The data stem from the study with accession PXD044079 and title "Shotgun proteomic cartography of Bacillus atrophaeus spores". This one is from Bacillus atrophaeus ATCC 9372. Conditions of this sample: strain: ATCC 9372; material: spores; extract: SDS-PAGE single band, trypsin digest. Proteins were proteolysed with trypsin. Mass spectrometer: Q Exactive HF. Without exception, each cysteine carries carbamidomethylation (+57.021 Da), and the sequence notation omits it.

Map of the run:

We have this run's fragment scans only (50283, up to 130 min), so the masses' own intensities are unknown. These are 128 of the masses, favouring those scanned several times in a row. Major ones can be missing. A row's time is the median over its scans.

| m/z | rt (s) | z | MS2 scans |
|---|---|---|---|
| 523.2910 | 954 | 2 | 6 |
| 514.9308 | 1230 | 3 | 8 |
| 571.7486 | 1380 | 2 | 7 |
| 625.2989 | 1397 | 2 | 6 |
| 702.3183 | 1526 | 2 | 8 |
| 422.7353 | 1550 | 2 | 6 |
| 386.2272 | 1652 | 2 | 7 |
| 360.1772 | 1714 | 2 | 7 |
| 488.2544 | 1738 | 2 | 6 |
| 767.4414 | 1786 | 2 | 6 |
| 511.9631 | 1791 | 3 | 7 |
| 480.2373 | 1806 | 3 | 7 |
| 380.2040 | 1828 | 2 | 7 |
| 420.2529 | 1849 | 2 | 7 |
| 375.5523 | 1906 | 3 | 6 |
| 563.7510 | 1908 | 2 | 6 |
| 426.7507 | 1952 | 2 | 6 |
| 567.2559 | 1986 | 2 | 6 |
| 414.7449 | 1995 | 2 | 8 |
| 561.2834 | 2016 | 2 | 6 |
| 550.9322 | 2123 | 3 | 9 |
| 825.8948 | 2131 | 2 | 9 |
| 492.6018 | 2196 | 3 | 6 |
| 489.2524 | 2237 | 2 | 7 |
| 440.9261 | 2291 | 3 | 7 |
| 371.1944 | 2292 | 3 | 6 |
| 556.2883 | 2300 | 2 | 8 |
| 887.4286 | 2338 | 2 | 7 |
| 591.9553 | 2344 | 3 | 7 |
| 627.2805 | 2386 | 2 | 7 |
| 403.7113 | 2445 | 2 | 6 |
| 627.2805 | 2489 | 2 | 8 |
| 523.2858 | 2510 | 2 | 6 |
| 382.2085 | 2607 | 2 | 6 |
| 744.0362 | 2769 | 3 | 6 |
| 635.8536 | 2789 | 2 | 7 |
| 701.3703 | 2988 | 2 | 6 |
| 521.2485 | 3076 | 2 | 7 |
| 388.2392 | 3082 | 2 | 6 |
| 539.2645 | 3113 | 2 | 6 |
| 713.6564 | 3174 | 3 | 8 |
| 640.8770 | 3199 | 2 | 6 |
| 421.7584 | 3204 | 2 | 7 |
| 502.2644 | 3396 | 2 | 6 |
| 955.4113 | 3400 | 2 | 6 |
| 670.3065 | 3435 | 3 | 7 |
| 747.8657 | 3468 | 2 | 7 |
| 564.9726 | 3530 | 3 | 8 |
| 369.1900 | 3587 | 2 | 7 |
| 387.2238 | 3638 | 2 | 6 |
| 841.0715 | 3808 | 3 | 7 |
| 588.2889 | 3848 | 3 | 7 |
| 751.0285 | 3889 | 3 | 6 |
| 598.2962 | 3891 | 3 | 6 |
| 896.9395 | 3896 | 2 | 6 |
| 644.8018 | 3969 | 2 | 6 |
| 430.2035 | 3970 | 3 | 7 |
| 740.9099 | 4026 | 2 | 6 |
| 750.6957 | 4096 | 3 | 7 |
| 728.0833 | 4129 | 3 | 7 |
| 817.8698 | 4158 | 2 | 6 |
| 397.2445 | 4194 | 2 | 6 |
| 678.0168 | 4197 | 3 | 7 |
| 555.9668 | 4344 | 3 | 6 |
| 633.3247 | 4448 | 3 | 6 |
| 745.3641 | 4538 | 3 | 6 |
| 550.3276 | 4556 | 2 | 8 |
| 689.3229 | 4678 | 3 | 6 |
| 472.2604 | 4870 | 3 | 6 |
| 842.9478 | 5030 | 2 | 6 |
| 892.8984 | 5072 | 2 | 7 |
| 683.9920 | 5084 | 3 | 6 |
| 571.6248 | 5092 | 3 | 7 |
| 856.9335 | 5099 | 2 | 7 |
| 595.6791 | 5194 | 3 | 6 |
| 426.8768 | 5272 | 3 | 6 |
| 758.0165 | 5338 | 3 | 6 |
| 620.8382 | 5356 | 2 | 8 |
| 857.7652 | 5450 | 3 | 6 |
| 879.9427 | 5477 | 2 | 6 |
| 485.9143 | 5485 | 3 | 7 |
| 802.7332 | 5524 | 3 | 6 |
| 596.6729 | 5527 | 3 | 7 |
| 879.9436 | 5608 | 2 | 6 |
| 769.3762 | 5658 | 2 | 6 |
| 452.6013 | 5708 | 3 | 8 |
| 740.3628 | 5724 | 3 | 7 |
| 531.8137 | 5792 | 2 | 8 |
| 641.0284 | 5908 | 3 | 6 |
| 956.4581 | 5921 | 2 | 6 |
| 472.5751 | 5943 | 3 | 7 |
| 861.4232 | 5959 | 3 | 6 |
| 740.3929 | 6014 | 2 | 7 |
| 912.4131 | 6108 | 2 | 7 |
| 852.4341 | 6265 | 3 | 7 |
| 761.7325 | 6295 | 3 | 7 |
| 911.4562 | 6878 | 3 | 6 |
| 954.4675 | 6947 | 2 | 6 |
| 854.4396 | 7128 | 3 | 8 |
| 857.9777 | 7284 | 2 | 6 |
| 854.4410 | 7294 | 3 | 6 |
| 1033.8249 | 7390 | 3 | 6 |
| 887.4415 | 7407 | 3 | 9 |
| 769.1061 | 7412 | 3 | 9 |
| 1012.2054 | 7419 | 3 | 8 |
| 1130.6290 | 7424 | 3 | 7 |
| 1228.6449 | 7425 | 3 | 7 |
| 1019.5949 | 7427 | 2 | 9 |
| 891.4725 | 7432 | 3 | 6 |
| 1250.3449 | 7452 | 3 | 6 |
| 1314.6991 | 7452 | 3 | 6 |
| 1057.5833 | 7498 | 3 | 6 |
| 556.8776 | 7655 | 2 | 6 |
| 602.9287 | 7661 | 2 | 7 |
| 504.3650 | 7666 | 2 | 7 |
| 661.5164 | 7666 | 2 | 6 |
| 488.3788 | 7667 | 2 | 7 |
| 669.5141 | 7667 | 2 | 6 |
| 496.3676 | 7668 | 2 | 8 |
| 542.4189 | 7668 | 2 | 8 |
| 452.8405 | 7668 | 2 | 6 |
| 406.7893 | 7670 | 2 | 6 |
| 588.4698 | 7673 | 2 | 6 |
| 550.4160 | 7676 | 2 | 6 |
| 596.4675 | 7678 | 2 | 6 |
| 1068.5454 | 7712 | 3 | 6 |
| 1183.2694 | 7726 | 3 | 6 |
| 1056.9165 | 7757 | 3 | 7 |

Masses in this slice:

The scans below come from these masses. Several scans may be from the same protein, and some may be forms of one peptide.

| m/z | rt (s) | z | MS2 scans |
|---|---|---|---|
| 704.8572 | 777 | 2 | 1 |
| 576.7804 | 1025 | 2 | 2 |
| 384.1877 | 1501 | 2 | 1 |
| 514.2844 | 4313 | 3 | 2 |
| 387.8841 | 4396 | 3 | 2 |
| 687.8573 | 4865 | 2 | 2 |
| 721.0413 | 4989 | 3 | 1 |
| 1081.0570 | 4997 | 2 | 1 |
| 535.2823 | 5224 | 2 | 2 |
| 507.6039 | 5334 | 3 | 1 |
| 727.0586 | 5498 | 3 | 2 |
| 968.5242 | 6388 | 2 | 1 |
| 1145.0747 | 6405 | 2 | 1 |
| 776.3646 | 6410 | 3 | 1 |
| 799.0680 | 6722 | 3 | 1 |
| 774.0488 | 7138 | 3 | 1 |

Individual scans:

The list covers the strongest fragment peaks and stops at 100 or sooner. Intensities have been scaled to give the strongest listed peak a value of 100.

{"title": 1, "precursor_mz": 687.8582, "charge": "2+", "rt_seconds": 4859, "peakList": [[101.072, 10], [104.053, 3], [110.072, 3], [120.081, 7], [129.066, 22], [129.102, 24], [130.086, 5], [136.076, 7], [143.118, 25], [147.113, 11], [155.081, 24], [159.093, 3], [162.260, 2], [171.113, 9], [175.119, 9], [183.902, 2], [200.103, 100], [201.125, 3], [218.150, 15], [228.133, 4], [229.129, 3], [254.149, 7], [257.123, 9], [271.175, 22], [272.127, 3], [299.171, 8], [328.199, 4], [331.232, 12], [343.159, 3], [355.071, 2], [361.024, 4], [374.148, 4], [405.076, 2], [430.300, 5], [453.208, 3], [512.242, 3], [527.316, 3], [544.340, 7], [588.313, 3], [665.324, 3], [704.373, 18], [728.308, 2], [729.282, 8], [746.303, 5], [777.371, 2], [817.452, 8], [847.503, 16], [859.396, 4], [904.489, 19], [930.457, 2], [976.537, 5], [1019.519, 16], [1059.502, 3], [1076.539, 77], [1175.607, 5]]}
Likeliest peptide: GAAVGDSLCNVLAK
Probability: 99%
Runners-up: -
From: Arginine--tRNA ligase (argS, A0ABN3ZG68)
Ions assigned:
147.113 y1
218.150 y2
331.232 y3
430.300 y4
544.340 y5
704.373 y6
817.452 y7
904.489 y8
1019.519 y9
1076.539 y10
1175.607 y11
588.313 y11++
129.066 b2
200.103 b3
299.171 b4
129.102 y1-H2O
130.086 y1-NH3
201.125 y2-NH3
527.316 y5-NH3
1059.502 y10-NH3
453.208 b6-H2O
101.072 a2
271.175 a4
143.118 AV-CO internal
171.113 AV internal
228.133 AVG internal
343.159 AVGD internal
374.148 CNV internal

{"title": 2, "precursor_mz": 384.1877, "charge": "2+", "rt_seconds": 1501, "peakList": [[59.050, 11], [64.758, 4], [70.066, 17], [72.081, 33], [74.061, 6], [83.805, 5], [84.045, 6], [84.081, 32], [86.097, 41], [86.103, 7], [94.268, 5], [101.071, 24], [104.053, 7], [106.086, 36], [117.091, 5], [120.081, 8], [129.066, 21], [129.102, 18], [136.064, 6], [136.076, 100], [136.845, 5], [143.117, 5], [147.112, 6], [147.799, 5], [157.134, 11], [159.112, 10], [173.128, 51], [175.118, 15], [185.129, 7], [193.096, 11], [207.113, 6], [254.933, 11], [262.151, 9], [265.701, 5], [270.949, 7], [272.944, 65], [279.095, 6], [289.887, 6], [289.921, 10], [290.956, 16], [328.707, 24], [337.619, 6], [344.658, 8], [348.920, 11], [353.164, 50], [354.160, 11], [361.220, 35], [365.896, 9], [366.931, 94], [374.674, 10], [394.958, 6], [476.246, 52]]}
Likeliest peptide: AGYDVSR
Probability: 99%
Runners-up: -
From: Arginine--tRNA ligase (argS, A0ABN3ZG68)
Ions assigned:
175.118 y1
262.151 y2
361.220 y3
476.246 y4
129.066 b2
101.071 a2
72.081 imm(V)
136.076 imm(Y)

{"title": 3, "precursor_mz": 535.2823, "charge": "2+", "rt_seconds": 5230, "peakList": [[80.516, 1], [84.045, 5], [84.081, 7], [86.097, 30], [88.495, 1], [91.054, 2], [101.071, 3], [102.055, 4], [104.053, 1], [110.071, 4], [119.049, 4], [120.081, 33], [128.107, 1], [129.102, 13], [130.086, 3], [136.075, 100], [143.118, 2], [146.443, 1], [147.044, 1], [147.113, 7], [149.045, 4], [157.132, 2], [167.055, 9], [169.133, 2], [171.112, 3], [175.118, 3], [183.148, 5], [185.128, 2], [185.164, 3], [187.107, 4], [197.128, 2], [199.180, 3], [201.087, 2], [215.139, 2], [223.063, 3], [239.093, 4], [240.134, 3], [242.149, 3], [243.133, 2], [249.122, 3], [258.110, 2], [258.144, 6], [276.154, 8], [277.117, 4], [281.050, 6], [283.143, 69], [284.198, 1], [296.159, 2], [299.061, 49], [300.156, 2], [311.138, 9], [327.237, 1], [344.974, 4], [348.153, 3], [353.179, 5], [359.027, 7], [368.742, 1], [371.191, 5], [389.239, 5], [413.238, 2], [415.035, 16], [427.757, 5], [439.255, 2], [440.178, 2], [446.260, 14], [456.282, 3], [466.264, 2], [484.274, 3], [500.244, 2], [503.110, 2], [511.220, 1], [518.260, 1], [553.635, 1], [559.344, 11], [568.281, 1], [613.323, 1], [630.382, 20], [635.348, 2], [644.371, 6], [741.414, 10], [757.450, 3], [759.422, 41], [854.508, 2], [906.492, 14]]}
Likeliest peptide: YFEALGLEK
Probability: 99%
Runners-up: -
From: Arginine--tRNA ligase (argS, A0ABN3ZG68)
Ions assigned:
147.113 y1
276.154 y2
389.239 y3
446.260 y4
559.344 y5
630.382 y6
759.422 y7
906.492 y8
311.138 b2
440.178 b3
511.220 b4
129.102 y1-H2O
130.086 y1-NH3
258.144 y2-H2O
741.414 y7-H2O
283.143 a2
143.118 LG-CO internal
157.132 AL-CO internal
171.112 LG internal
185.128 AL internal
201.087 EA internal
215.139 LE-CO internal
242.149 ALG internal
243.133 LE internal
249.122 FE-CO internal
277.117 FE internal
284.198 LGL internal
300.156 GLE internal
348.153 FEA internal
371.191 EALG internal
413.238 LGLE internal
84.045 imm(E-H2O)
84.081 imm(K-NH3)
86.097 imm(L/I)
102.055 imm(E)
120.081 imm(F)
136.075 imm(Y)

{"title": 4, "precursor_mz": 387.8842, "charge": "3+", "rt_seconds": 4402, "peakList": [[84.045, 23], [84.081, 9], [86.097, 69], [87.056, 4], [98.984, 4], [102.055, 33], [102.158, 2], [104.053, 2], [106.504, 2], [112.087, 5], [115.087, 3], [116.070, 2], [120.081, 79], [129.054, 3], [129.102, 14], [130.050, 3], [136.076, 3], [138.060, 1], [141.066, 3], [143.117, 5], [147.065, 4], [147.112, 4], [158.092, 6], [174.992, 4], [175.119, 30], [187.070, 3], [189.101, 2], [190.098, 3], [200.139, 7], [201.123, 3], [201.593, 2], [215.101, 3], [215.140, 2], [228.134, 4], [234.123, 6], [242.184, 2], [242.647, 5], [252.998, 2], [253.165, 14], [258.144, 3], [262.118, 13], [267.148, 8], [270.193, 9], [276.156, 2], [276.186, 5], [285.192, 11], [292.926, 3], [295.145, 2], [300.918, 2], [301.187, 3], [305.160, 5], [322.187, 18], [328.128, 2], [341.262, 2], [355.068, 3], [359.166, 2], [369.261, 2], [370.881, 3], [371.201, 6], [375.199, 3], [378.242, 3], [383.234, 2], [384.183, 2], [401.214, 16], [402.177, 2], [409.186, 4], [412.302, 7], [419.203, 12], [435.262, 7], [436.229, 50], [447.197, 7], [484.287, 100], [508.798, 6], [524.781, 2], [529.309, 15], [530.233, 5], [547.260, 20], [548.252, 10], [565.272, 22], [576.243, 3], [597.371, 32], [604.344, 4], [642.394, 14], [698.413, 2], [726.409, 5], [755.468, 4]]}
Likeliest peptide: LRVDLENFR
Probability: 99%
Runners-up: -
From: Arginine--tRNA ligase (argS, A0ABN3ZG68)
Ions assigned:
175.119 y1
322.187 y2
436.229 y3
565.272 y4
524.781 y8++
270.193 b2
369.261 b3
484.287 b4
242.647 b4++
597.371 b5
726.409 b6
158.092 y1-NH3
305.160 y2-NH3
419.203 y3-NH3
547.260 y4-H2O
253.165 b2-NH3
341.262 a3
215.101 VD internal
234.123 NF-CO internal
262.118 NF internal
371.201 RVD internal
84.045 imm(E-H2O)
86.097 imm(L/I)
87.056 imm(N)
102.055 imm(E)
112.087 imm(R-NH3)
120.081 imm(F)

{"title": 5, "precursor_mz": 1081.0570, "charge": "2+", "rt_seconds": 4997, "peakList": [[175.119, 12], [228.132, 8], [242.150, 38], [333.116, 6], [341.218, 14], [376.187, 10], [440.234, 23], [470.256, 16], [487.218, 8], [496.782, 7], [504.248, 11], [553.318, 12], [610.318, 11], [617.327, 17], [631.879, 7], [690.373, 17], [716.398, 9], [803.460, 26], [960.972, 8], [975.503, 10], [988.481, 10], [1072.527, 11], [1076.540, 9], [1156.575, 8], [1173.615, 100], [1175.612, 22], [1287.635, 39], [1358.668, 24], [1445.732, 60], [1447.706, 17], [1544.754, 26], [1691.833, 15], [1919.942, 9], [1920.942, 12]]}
Likeliest peptide: IQVEFVSANPTGDLHLGHAR
Probability: 99%
Runners-up: -
From: Arginine--tRNA ligase (argS, A0ABN3ZG68)
Ions assigned:
175.119 y1
440.234 y4
553.318 y5
690.373 y6
803.460 y7
975.503 y9
1076.540 y10
1173.615 y11
1287.635 y12
1445.732 y14
1691.833 y16
1919.942 y18
242.150 b2
341.218 b3
470.256 b4
617.327 b5
716.398 b6
1358.668 b13
1156.575 y11-NH3
1072.527 precursor-NH3++
228.132 QV internal
376.187 VEF internal
1920.942 y18 isotope

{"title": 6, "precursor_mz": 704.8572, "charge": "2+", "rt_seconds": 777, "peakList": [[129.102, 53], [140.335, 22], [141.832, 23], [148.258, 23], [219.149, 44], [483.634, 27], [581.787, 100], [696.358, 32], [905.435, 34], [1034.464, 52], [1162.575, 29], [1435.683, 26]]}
Likeliest peptide: FVKEEESERQK
Probability: 90%
Runners-up: -
From: Arginine--tRNA ligase (argS, A0ABN3ZG68)
Ions assigned:
905.435 y7
1034.464 y8
1162.575 y9
581.787 y9++
129.102 y1-H2O
219.149 a2

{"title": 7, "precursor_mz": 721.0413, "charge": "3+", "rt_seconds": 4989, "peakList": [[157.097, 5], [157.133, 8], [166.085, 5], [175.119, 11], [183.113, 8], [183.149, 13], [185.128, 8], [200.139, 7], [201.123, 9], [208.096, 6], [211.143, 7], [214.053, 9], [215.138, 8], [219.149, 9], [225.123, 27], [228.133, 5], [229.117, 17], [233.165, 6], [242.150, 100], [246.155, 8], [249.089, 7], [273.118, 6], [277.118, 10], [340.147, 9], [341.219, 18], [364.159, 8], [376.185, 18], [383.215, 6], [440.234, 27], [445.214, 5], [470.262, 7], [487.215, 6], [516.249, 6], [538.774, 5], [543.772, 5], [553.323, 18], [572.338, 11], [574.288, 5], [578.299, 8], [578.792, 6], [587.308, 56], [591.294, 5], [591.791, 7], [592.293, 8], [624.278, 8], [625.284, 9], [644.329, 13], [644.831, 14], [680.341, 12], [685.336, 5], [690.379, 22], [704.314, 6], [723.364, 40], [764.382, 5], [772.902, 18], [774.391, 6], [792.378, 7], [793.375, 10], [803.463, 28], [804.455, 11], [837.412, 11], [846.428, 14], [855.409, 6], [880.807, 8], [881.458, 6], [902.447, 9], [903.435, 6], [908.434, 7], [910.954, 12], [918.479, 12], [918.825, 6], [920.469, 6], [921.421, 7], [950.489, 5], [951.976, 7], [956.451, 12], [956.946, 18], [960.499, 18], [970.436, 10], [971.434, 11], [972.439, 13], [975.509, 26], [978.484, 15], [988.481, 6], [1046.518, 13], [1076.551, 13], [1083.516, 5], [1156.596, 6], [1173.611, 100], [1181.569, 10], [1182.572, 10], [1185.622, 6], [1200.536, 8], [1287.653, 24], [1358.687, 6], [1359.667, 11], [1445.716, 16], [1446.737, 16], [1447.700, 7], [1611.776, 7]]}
Same neutral mass as scan 5, in a different charge state and at about the same time. Recurring here: that scan's y5, y6, y7, y9, y10, y11, y12 and y14.
Likeliest peptide: IQVEFVSANPTGDLHLGHAR
Probability: 99%
Runners-up: -
From: Arginine--tRNA ligase (argS, A0ABN3ZG68)
Ions assigned:
175.119 y1
246.155 y2
383.215 y3
440.234 y4
553.323 y5
690.379 y6
803.463 y7
918.479 y8
975.509 y9
1076.551 y10
538.774 y10++
1173.611 y11
587.308 y11++
1287.653 y12
644.329 y12++
1358.687 y13
1445.716 y14
723.364 y14++
772.902 y15++
846.428 y16++
910.954 y17++
960.499 y18++
242.150 b2
341.219 b3
470.262 b4
1156.596 y11-NH3
578.299 y11-H2O++
578.792 y11-NH3++
764.382 y15-NH3++
902.447 y17-NH3++
951.976 y18-NH3++
225.123 b2-NH3
200.139 QV-CO internal
201.123 VE-CO internal
228.133 QV internal
229.117 VE internal
273.118 SAN internal
277.118 EF internal
376.185 VEF internal
644.831 y12++ isotope

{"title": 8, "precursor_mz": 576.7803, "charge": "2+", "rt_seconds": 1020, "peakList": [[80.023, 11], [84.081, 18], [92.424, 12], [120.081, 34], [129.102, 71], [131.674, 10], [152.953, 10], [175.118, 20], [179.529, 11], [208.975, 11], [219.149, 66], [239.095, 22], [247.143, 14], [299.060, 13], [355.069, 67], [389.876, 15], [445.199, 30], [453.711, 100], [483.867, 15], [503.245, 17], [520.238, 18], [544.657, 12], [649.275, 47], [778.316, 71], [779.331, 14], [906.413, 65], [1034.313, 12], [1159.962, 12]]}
Compared with scan 6, this peptide measures about 256.15 Da lighter. Shifted by that mass, divided by the ion's charge: that scan's y7 to 649.275 (y5 here), y8 to 778.316 (y6 here), y9 to 906.413 (y7 here), y9++ to 453.711 (y7++ here).
Likeliest peptide: FVKEEESER
Probability: 99%
Runners-up: -
From: Arginine--tRNA ligase (argS, A0ABN3ZG68)
Ions assigned:
175.118 y1
520.238 y4
649.275 y5
778.316 y6
906.413 y7
453.711 y7++
503.245 y8++
247.143 b2
445.199 y7-NH3++
219.149 a2
84.081 imm(K-NH3)
120.081 imm(F)

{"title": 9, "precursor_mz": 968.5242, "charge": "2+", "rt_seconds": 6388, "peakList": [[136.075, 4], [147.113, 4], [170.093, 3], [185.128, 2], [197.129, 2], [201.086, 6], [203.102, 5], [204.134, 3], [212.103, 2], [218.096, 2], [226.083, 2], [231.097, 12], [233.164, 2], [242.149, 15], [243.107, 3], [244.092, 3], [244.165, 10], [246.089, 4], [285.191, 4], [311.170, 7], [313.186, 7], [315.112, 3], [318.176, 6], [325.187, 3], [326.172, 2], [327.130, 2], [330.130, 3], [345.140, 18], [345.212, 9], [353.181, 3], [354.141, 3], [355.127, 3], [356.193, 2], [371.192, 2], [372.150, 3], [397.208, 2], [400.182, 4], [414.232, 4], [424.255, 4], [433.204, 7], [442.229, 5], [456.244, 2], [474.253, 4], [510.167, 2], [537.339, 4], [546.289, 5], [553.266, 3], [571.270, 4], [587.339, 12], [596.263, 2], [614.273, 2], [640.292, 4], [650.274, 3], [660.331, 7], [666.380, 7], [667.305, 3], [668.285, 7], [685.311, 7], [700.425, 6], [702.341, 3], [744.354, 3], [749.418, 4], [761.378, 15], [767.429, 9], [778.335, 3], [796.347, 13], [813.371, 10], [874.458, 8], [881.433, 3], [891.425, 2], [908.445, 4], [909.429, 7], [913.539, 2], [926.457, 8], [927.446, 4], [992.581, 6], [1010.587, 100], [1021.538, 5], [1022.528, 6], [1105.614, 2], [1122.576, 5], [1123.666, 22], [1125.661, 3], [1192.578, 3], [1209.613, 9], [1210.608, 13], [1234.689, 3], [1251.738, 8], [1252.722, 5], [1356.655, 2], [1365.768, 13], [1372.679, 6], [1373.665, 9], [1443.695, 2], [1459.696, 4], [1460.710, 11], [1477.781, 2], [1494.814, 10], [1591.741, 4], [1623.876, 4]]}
Likeliest peptide: AGLAEENQIPNVILETPK
Probability: 99%
Runners-up: -
From: Arginine--tRNA ligase (argS, A0ABN3ZG68)
Ions assigned:
147.113 y1
244.165 y2
345.212 y3
474.253 y4
587.339 y5
700.425 y6
913.539 y8
1010.587 y9
1123.666 y10
1251.738 y11
1365.768 y12
1494.814 y13
242.149 b3
313.186 b4
442.229 b5
571.270 b6
685.311 b7
813.371 b8
926.457 b9
456.244 y4-H2O
992.581 y9-H2O
1234.689 y11-NH3
1477.781 y13-NH3
553.266 b6-H2O
667.305 b7-H2O
668.285 b7-NH3
796.347 b8-NH3
908.445 b9-H2O
909.429 b9-NH3
285.191 a4
414.232 a5
185.128 LA internal
201.086 AE internal
212.103 PN internal
226.083 EN-H2O internal
243.107 NQ internal
244.092 EN internal
311.170 PNV internal
325.187 IPN internal
330.130 AEE internal
354.141 ENQ-H2O internal
356.193 NQI internal
371.192 GLAE internal
372.150 ENQ internal
424.255 IPNV internal
537.339 PNVIL internal
666.380 PNVILE internal
Apparently also in the isolation window: TENMSYSTFITNLDNGK, 2+, precursor 967.94. Ions: y2 204.134, b2 231.097, y3 318.176, b3 345.140, y4 433.204, y5 546.289, y6 660.331, y7 761.378, y8 874.458, y10 1122.576, y11 1209.613, y12 1372.679, y13 1459.696

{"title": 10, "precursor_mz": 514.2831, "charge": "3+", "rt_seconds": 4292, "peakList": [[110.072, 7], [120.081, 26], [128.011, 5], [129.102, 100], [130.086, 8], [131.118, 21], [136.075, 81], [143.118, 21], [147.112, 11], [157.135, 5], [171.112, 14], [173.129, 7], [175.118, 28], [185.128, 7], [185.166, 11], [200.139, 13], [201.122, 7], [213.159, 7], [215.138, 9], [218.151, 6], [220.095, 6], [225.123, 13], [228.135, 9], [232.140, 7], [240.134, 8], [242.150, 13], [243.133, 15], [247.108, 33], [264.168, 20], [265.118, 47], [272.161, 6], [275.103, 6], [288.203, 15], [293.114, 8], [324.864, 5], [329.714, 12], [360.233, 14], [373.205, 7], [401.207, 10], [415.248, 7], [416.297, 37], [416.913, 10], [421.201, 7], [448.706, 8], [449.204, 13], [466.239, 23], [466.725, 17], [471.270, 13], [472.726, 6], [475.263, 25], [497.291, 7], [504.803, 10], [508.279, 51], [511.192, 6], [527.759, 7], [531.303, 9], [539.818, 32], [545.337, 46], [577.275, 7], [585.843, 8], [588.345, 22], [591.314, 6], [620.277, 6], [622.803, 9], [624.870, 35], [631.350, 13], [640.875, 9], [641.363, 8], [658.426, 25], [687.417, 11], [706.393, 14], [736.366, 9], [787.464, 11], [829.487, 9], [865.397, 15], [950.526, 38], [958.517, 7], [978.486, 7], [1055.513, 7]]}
Likeliest peptide: EYGLKYELEKLR
Probability: 99%
Runners-up: -
From: Arginine--tRNA ligase (argS, A0ABN3ZG68)
Ions assigned:
175.118 y1
288.203 y2
416.297 y3
545.337 y4
658.426 y5
329.714 y5++
787.464 y6
950.526 y7
539.818 y8++
624.870 y10++
416.913 y10+++
706.393 y11++
471.270 y11+++
293.114 b2
591.314 b5
200.139 y3-NH3++
264.168 y4-H2O++
531.303 y8-NH3++
275.103 b2-H2O
736.366 b6-H2O
865.397 b7-H2O
978.486 b8-H2O
265.118 a2
508.279 precursor-H2O+++
143.118 GL-CO internal
171.112 GL internal
215.138 EL-CO internal
225.123 EL-H2O internal
243.133 EL internal
136.075 imm(Y)

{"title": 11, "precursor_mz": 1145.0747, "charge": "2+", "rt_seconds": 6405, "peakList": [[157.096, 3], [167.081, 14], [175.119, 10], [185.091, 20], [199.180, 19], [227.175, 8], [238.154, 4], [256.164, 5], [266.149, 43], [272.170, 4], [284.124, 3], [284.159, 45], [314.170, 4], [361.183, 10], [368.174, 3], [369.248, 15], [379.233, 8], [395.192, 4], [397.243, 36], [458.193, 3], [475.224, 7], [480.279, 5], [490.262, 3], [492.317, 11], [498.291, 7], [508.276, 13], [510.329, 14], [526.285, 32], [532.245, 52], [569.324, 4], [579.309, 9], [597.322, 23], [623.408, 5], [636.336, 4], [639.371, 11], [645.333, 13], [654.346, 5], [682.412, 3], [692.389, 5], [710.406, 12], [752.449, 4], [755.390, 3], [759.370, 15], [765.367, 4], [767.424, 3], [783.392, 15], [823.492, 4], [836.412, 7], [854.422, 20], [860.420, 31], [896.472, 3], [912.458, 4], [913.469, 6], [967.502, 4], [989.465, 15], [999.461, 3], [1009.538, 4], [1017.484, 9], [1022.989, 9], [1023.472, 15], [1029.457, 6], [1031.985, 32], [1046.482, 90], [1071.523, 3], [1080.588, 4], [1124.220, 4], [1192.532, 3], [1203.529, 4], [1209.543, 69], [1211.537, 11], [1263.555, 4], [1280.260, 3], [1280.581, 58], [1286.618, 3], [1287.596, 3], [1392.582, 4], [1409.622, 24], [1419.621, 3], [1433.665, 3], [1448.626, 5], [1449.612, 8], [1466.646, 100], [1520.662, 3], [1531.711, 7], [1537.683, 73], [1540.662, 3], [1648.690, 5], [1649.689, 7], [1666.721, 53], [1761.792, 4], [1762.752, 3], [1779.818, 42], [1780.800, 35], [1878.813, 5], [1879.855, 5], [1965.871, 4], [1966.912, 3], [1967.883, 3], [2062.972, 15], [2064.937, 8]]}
Likeliest peptide: LIPSVLEAGEAYGETNIGNGER
Probability: 99%
Runners-up: -
From: Arginine--tRNA ligase (argS, A0ABN3ZG68)
Ions assigned:
175.119 y1
361.183 y3
475.224 y4
532.245 y5
645.333 y6
759.370 y7
860.420 y8
989.465 y9
1046.482 y10
1209.543 y11
1280.581 y12
1409.622 y13
1466.646 y14
1537.683 y15
1666.721 y16
1779.818 y17
2062.972 y20
1031.985 y20++
227.175 b2
510.329 b5
623.408 b6
752.449 b7
823.492 b8
1080.588 b11
458.193 y4-NH3
1029.457 y10-NH3
1192.532 y11-NH3
1263.555 y12-NH3
1392.582 y13-NH3
1448.626 y14-H2O
1449.612 y14-NH3
1520.662 y15-NH3
1649.689 y16-NH3
1761.792 y17-H2O
1022.989 y20-H2O++
1023.472 y20-NH3++
492.317 b5-H2O
199.180 a2
157.096 PS-CO internal
167.081 PS-H2O internal
185.091 PS internal
266.149 PSV-H2O internal
284.159 PSV internal
314.170 LEA internal
397.243 IPSV internal
526.285 PSVLE internal
597.322 PSVLEA internal

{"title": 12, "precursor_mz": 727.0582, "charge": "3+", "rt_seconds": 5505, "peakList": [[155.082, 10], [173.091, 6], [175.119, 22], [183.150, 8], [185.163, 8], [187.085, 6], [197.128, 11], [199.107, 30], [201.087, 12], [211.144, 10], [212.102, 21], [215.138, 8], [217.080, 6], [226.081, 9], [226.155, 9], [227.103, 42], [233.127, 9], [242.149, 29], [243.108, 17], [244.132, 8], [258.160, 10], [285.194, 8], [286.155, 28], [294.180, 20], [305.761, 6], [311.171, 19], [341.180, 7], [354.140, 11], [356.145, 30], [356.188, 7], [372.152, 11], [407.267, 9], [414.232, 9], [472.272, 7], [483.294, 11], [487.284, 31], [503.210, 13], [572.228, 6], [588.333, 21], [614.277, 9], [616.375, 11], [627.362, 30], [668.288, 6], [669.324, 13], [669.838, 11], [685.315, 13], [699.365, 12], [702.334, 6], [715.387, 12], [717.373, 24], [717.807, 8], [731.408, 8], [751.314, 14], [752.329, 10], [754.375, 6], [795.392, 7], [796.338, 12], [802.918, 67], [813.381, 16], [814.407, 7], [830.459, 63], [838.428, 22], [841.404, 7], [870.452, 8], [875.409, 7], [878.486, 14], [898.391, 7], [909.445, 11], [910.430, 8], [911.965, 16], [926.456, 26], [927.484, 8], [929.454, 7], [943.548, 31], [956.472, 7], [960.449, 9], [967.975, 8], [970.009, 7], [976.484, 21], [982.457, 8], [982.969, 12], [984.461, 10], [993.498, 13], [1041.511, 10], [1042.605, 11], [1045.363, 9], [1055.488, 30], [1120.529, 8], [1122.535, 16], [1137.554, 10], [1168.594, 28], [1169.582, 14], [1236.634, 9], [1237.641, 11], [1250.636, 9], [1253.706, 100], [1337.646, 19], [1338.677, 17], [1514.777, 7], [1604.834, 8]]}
Compared with scan 9, the neutral mass is about 243.12 Da heavier. Recurring here: scan 9's b3, b7, b8 and b9. Moved by the same mass: that scan's y2 to 487.284 (y4 here), y3 to 588.333 (y5 here), y4 to 717.373 (y6 here), y5 to 830.459 (y7 here), y6 to 943.548 (y8 here).
Likeliest peptide: AGLAEENQIPNVILETPKDK
Probability: 99%
Runners-up: -
From: Arginine--tRNA ligase (argS, A0ABN3ZG68)
Ions assigned:
487.284 y4
588.333 y5
717.373 y6
830.459 y7
943.548 y8
472.272 y8++
1042.605 y9
1253.706 y11
627.362 y11++
242.149 b3
685.315 b7
813.381 b8
926.456 b9
1137.554 b11
1236.634 b12
244.132 y2-H2O
286.155 y5-NH3++
699.365 y6-H2O
668.288 b7-NH3
796.338 b8-NH3
909.445 b9-NH3
1120.529 b11-NH3
311.171 PNV internal
341.180 PKD internal
354.140 ENQ-H2O internal
372.152 ENQ internal
1237.641 b12 isotope

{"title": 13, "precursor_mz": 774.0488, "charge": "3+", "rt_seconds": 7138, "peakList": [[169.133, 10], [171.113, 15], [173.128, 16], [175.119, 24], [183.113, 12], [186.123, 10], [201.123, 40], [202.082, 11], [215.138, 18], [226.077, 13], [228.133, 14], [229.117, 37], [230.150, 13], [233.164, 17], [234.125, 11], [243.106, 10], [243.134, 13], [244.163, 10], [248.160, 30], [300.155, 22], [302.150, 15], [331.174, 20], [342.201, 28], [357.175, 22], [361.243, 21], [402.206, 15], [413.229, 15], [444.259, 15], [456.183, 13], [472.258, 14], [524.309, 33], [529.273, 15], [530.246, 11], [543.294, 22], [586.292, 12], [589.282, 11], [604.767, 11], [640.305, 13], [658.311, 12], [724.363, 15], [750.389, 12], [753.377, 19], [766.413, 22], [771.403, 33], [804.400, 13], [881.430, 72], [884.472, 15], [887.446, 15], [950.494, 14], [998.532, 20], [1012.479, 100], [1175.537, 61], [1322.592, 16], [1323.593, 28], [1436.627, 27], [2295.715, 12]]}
Likeliest peptide: LDIAGPGFINFYMDNQYLTK
Probability: 99%
Runners-up: -
From: Arginine--tRNA ligase (argS, A0ABN3ZG68)
Ions assigned:
248.160 y2
361.243 y3
524.309 y4
766.413 y6
881.430 y7
1012.479 y8
1175.537 y9
1322.592 y10
1436.627 y11
229.117 b2
342.201 b3
771.403 b8
884.472 b9
998.532 b10
230.150 y2-H2O
201.123 a2
215.138 LT internal
228.133 IN internal
243.106 NQ internal
300.155 DIA internal
302.150 PGF internal
357.175 DIAG internal
529.273 PGFIN internal

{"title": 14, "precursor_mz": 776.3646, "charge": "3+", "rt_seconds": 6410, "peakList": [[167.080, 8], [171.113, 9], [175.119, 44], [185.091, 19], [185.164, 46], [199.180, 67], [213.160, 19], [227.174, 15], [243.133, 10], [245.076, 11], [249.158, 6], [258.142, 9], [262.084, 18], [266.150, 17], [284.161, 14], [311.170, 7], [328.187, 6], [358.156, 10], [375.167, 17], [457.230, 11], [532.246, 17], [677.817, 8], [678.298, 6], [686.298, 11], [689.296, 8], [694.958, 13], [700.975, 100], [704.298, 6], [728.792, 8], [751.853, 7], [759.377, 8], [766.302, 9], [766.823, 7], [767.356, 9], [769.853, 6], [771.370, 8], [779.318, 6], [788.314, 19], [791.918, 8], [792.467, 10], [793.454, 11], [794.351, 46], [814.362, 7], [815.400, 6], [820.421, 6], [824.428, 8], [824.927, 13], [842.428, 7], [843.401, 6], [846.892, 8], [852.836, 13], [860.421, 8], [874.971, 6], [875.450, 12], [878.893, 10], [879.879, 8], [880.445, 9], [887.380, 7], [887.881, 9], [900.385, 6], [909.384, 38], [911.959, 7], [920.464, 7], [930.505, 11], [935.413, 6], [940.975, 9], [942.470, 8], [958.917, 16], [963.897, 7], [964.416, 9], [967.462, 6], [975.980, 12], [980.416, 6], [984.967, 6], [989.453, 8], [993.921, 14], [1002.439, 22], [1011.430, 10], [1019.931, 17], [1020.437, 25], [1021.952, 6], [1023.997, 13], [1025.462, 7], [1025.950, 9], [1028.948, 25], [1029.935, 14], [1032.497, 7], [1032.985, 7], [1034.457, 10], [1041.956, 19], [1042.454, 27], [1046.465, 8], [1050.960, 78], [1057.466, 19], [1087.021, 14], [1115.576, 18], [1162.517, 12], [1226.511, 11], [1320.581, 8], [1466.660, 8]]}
Relative to scan 11, this peptide measures about 37.94 Da heavier. Shared peaks include scan 11's b2, y1, y5, y7, y8 and y9. Shifted by that mass, divided by the ion's charge: scan 11's y20++ to 1050.960.
Likeliest peptide: LIPSVLEAGEAYGETNIGNGER + a calcium ion in place of two protons (+37.947 Da) (site open)
Probability: 90%
Runners-up: VIDEIEAAMKGM[Oxidation]LDPEYEEK as its M+1 isotope (prob. 5%)
More than one peptide fits the precursor and some of the fragments.
From: Arginine--tRNA ligase (argS, A0ABN3ZG68)
Ions assigned (first sequence):
175.119 y1
532.246 y5
759.377 y7
860.421 y8
989.453 y9
788.314 y15++
852.836 y16++
909.384 y17++
958.917 y18++
1002.439 y19++
1050.960 y20++
700.975 y20+++
227.174 b2
843.401 y8-NH3
779.318 y15-H2O++
900.385 y17-H2O++
993.921 y19-NH3++
1041.956 y20-H2O++
1042.454 y20-NH3++
199.180 a2
266.150 PSV-H2O internal
284.161 PSV internal

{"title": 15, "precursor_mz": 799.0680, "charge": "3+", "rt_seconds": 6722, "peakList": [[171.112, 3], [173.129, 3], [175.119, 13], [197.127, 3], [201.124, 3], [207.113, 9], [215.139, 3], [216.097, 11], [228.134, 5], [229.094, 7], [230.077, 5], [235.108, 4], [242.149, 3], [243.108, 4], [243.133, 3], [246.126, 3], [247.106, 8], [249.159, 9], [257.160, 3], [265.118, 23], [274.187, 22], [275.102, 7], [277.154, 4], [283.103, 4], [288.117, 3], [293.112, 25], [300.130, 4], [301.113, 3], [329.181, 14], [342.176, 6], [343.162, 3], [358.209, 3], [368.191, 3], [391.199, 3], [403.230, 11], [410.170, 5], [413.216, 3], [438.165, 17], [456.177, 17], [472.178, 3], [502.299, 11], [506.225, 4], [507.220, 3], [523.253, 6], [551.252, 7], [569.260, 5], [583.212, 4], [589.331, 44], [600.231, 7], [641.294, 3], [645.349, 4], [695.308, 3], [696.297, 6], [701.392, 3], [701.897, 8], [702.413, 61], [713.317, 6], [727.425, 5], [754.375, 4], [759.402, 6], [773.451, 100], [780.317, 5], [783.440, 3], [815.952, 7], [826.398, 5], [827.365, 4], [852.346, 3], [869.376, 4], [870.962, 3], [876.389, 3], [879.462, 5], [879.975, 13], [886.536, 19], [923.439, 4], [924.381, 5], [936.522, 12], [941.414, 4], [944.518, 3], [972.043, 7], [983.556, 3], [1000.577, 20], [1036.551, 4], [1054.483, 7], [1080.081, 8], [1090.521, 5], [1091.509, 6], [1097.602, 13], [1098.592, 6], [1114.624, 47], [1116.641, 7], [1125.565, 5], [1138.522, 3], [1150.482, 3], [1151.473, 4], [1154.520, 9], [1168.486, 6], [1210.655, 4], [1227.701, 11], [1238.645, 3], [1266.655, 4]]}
Likeliest peptide: EYYINDAGNQINNLALSVEVR
Probability: 99%
Runners-up: -
From: Arginine--tRNA ligase (argS, A0ABN3ZG68)
Ions assigned:
175.119 y1
274.187 y2
403.230 y3
502.299 y4
589.331 y5
702.413 y6
773.451 y7
886.536 y8
1000.577 y9
1114.624 y10
1227.701 y11
293.112 b2
456.177 b3
569.260 b4
1168.486 b10
257.160 y2-NH3
983.556 y9-NH3
1097.602 y10-NH3
275.102 b2-H2O
438.165 b3-H2O
551.252 b4-H2O
780.317 b6-H2O
852.346 b7-NH3
1150.482 b10-H2O
1151.473 b10-NH3
265.118 a2
173.129 LS-CO internal
201.124 LS internal
228.134 IN internal
229.094 NN internal
230.077 ND internal
242.149 QI internal
243.108 NQ internal
249.159 YI-CO internal
277.154 YI internal
300.130 GNQ internal
301.113 NDA internal
342.176 INN internal
343.162 IND internal
391.199 YIN internal
413.216 GNQI internal
506.225 YIND internal

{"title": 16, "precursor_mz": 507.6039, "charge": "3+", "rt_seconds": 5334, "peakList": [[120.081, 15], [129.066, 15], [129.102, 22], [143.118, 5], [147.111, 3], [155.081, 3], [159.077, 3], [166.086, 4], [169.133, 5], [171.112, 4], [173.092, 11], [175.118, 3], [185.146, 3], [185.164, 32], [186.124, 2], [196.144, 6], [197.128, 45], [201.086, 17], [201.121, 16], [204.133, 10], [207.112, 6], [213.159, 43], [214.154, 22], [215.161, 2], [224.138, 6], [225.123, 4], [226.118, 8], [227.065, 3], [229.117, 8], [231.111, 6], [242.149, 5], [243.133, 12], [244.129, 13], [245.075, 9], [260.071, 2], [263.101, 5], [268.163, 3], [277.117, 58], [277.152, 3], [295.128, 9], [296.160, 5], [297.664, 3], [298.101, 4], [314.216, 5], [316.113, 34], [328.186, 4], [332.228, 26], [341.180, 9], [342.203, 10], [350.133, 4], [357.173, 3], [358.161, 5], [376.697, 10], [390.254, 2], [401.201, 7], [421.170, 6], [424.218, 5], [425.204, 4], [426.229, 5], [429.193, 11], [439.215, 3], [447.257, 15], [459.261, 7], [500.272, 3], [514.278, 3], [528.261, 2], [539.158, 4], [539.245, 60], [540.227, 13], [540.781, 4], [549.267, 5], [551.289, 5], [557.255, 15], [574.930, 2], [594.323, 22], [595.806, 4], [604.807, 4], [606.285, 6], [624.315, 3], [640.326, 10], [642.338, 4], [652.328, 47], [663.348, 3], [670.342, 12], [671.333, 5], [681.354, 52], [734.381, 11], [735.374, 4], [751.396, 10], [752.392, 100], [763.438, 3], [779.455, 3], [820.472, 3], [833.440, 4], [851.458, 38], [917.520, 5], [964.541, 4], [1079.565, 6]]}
Likeliest peptide: QIAEDIVASFDKGK
Probability: 99%
Runners-up: -
From: Arginine--tRNA ligase (argS, A0ABN3ZG68)
Ions assigned:
147.111 y1
204.133 y2
332.228 y3
447.257 y4
594.323 y5
297.664 y5++
681.354 y6
341.180 y6++
752.392 y7
376.697 y7++
851.458 y8
426.229 y8++
964.541 y9
1079.565 y10
604.807 y11++
640.326 y12++
242.149 b2
557.255 b5
670.342 b6
129.102 y1-H2O
186.124 y2-H2O
314.216 y3-H2O
663.348 y6-H2O
734.381 y7-H2O
833.440 y8-H2O
595.806 y11-H2O++
224.138 b2-H2O
225.123 b2-NH3
296.160 b3-NH3
424.218 b4-H2O
425.204 b4-NH3
539.245 b5-H2O
540.227 b5-NH3
652.328 b6-H2O
751.396 b7-H2O
214.154 a2
642.338 a6
143.118 VA-CO internal
159.077 AS internal
171.112 VA internal
173.092 AE-CO internal
185.164 IV-CO internal
201.086 AE internal
201.121 DI-CO internal
213.159 IV internal
227.065 ED-H2O internal
229.117 DI internal
244.129 DK internal
245.075 ED internal
263.101 FD internal
298.101 AED-H2O internal
316.113 AED internal
328.186 DIV internal
350.133 SFD internal
358.161 EDI internal
421.170 ASFD internal
429.193 IAED internal
120.081 imm(F)

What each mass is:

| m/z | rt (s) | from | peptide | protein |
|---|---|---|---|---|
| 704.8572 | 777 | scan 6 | FVKEEESERQK | argS |
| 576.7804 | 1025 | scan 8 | FVKEEESER | argS |
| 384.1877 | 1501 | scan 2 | AGYDVSR | argS |
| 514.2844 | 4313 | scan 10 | EYGLKYELEKLR | argS |
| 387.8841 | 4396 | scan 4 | LRVDLENFR | argS |
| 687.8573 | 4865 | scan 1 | GAAVGDSLCNVLAK | argS |
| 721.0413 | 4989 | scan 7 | IQVEFVSANPTGDLHLGHAR | argS |
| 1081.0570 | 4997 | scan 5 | IQVEFVSANPTGDLHLGHAR | argS |
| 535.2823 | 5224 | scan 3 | YFEALGLEK | argS |
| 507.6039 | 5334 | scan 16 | QIAEDIVASFDKGK | argS |
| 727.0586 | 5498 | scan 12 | AGLAEENQIPNVILETPKDK | argS |
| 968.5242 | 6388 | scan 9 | AGLAEENQIPNVILETPK | argS |
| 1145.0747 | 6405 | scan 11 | LIPSVLEAGEAYGETNIGNGER | argS |
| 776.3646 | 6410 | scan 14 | LIPSVLEAGEAYGETNIGNGER + a calcium ion in place of two protons (+37.947 Da) (site open) | argS |
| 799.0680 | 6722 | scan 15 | EYYINDAGNQINNLALSVEVR | argS |
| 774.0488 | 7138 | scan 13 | LDIAGPGFINFYMDNQYLTK | argS |

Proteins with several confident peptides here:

- Scans 1, 2, 3, 4, 5, 6, 7, 8, 9, 10, 11, 12, 13, 14, 15 and 16: 14 peptides of Arginine--tRNA ligase (argS, A0ABN3ZG68). These scans cover residues 22-41, 64-77, 83-195, 222-232 and 236-254 of its 556 residues.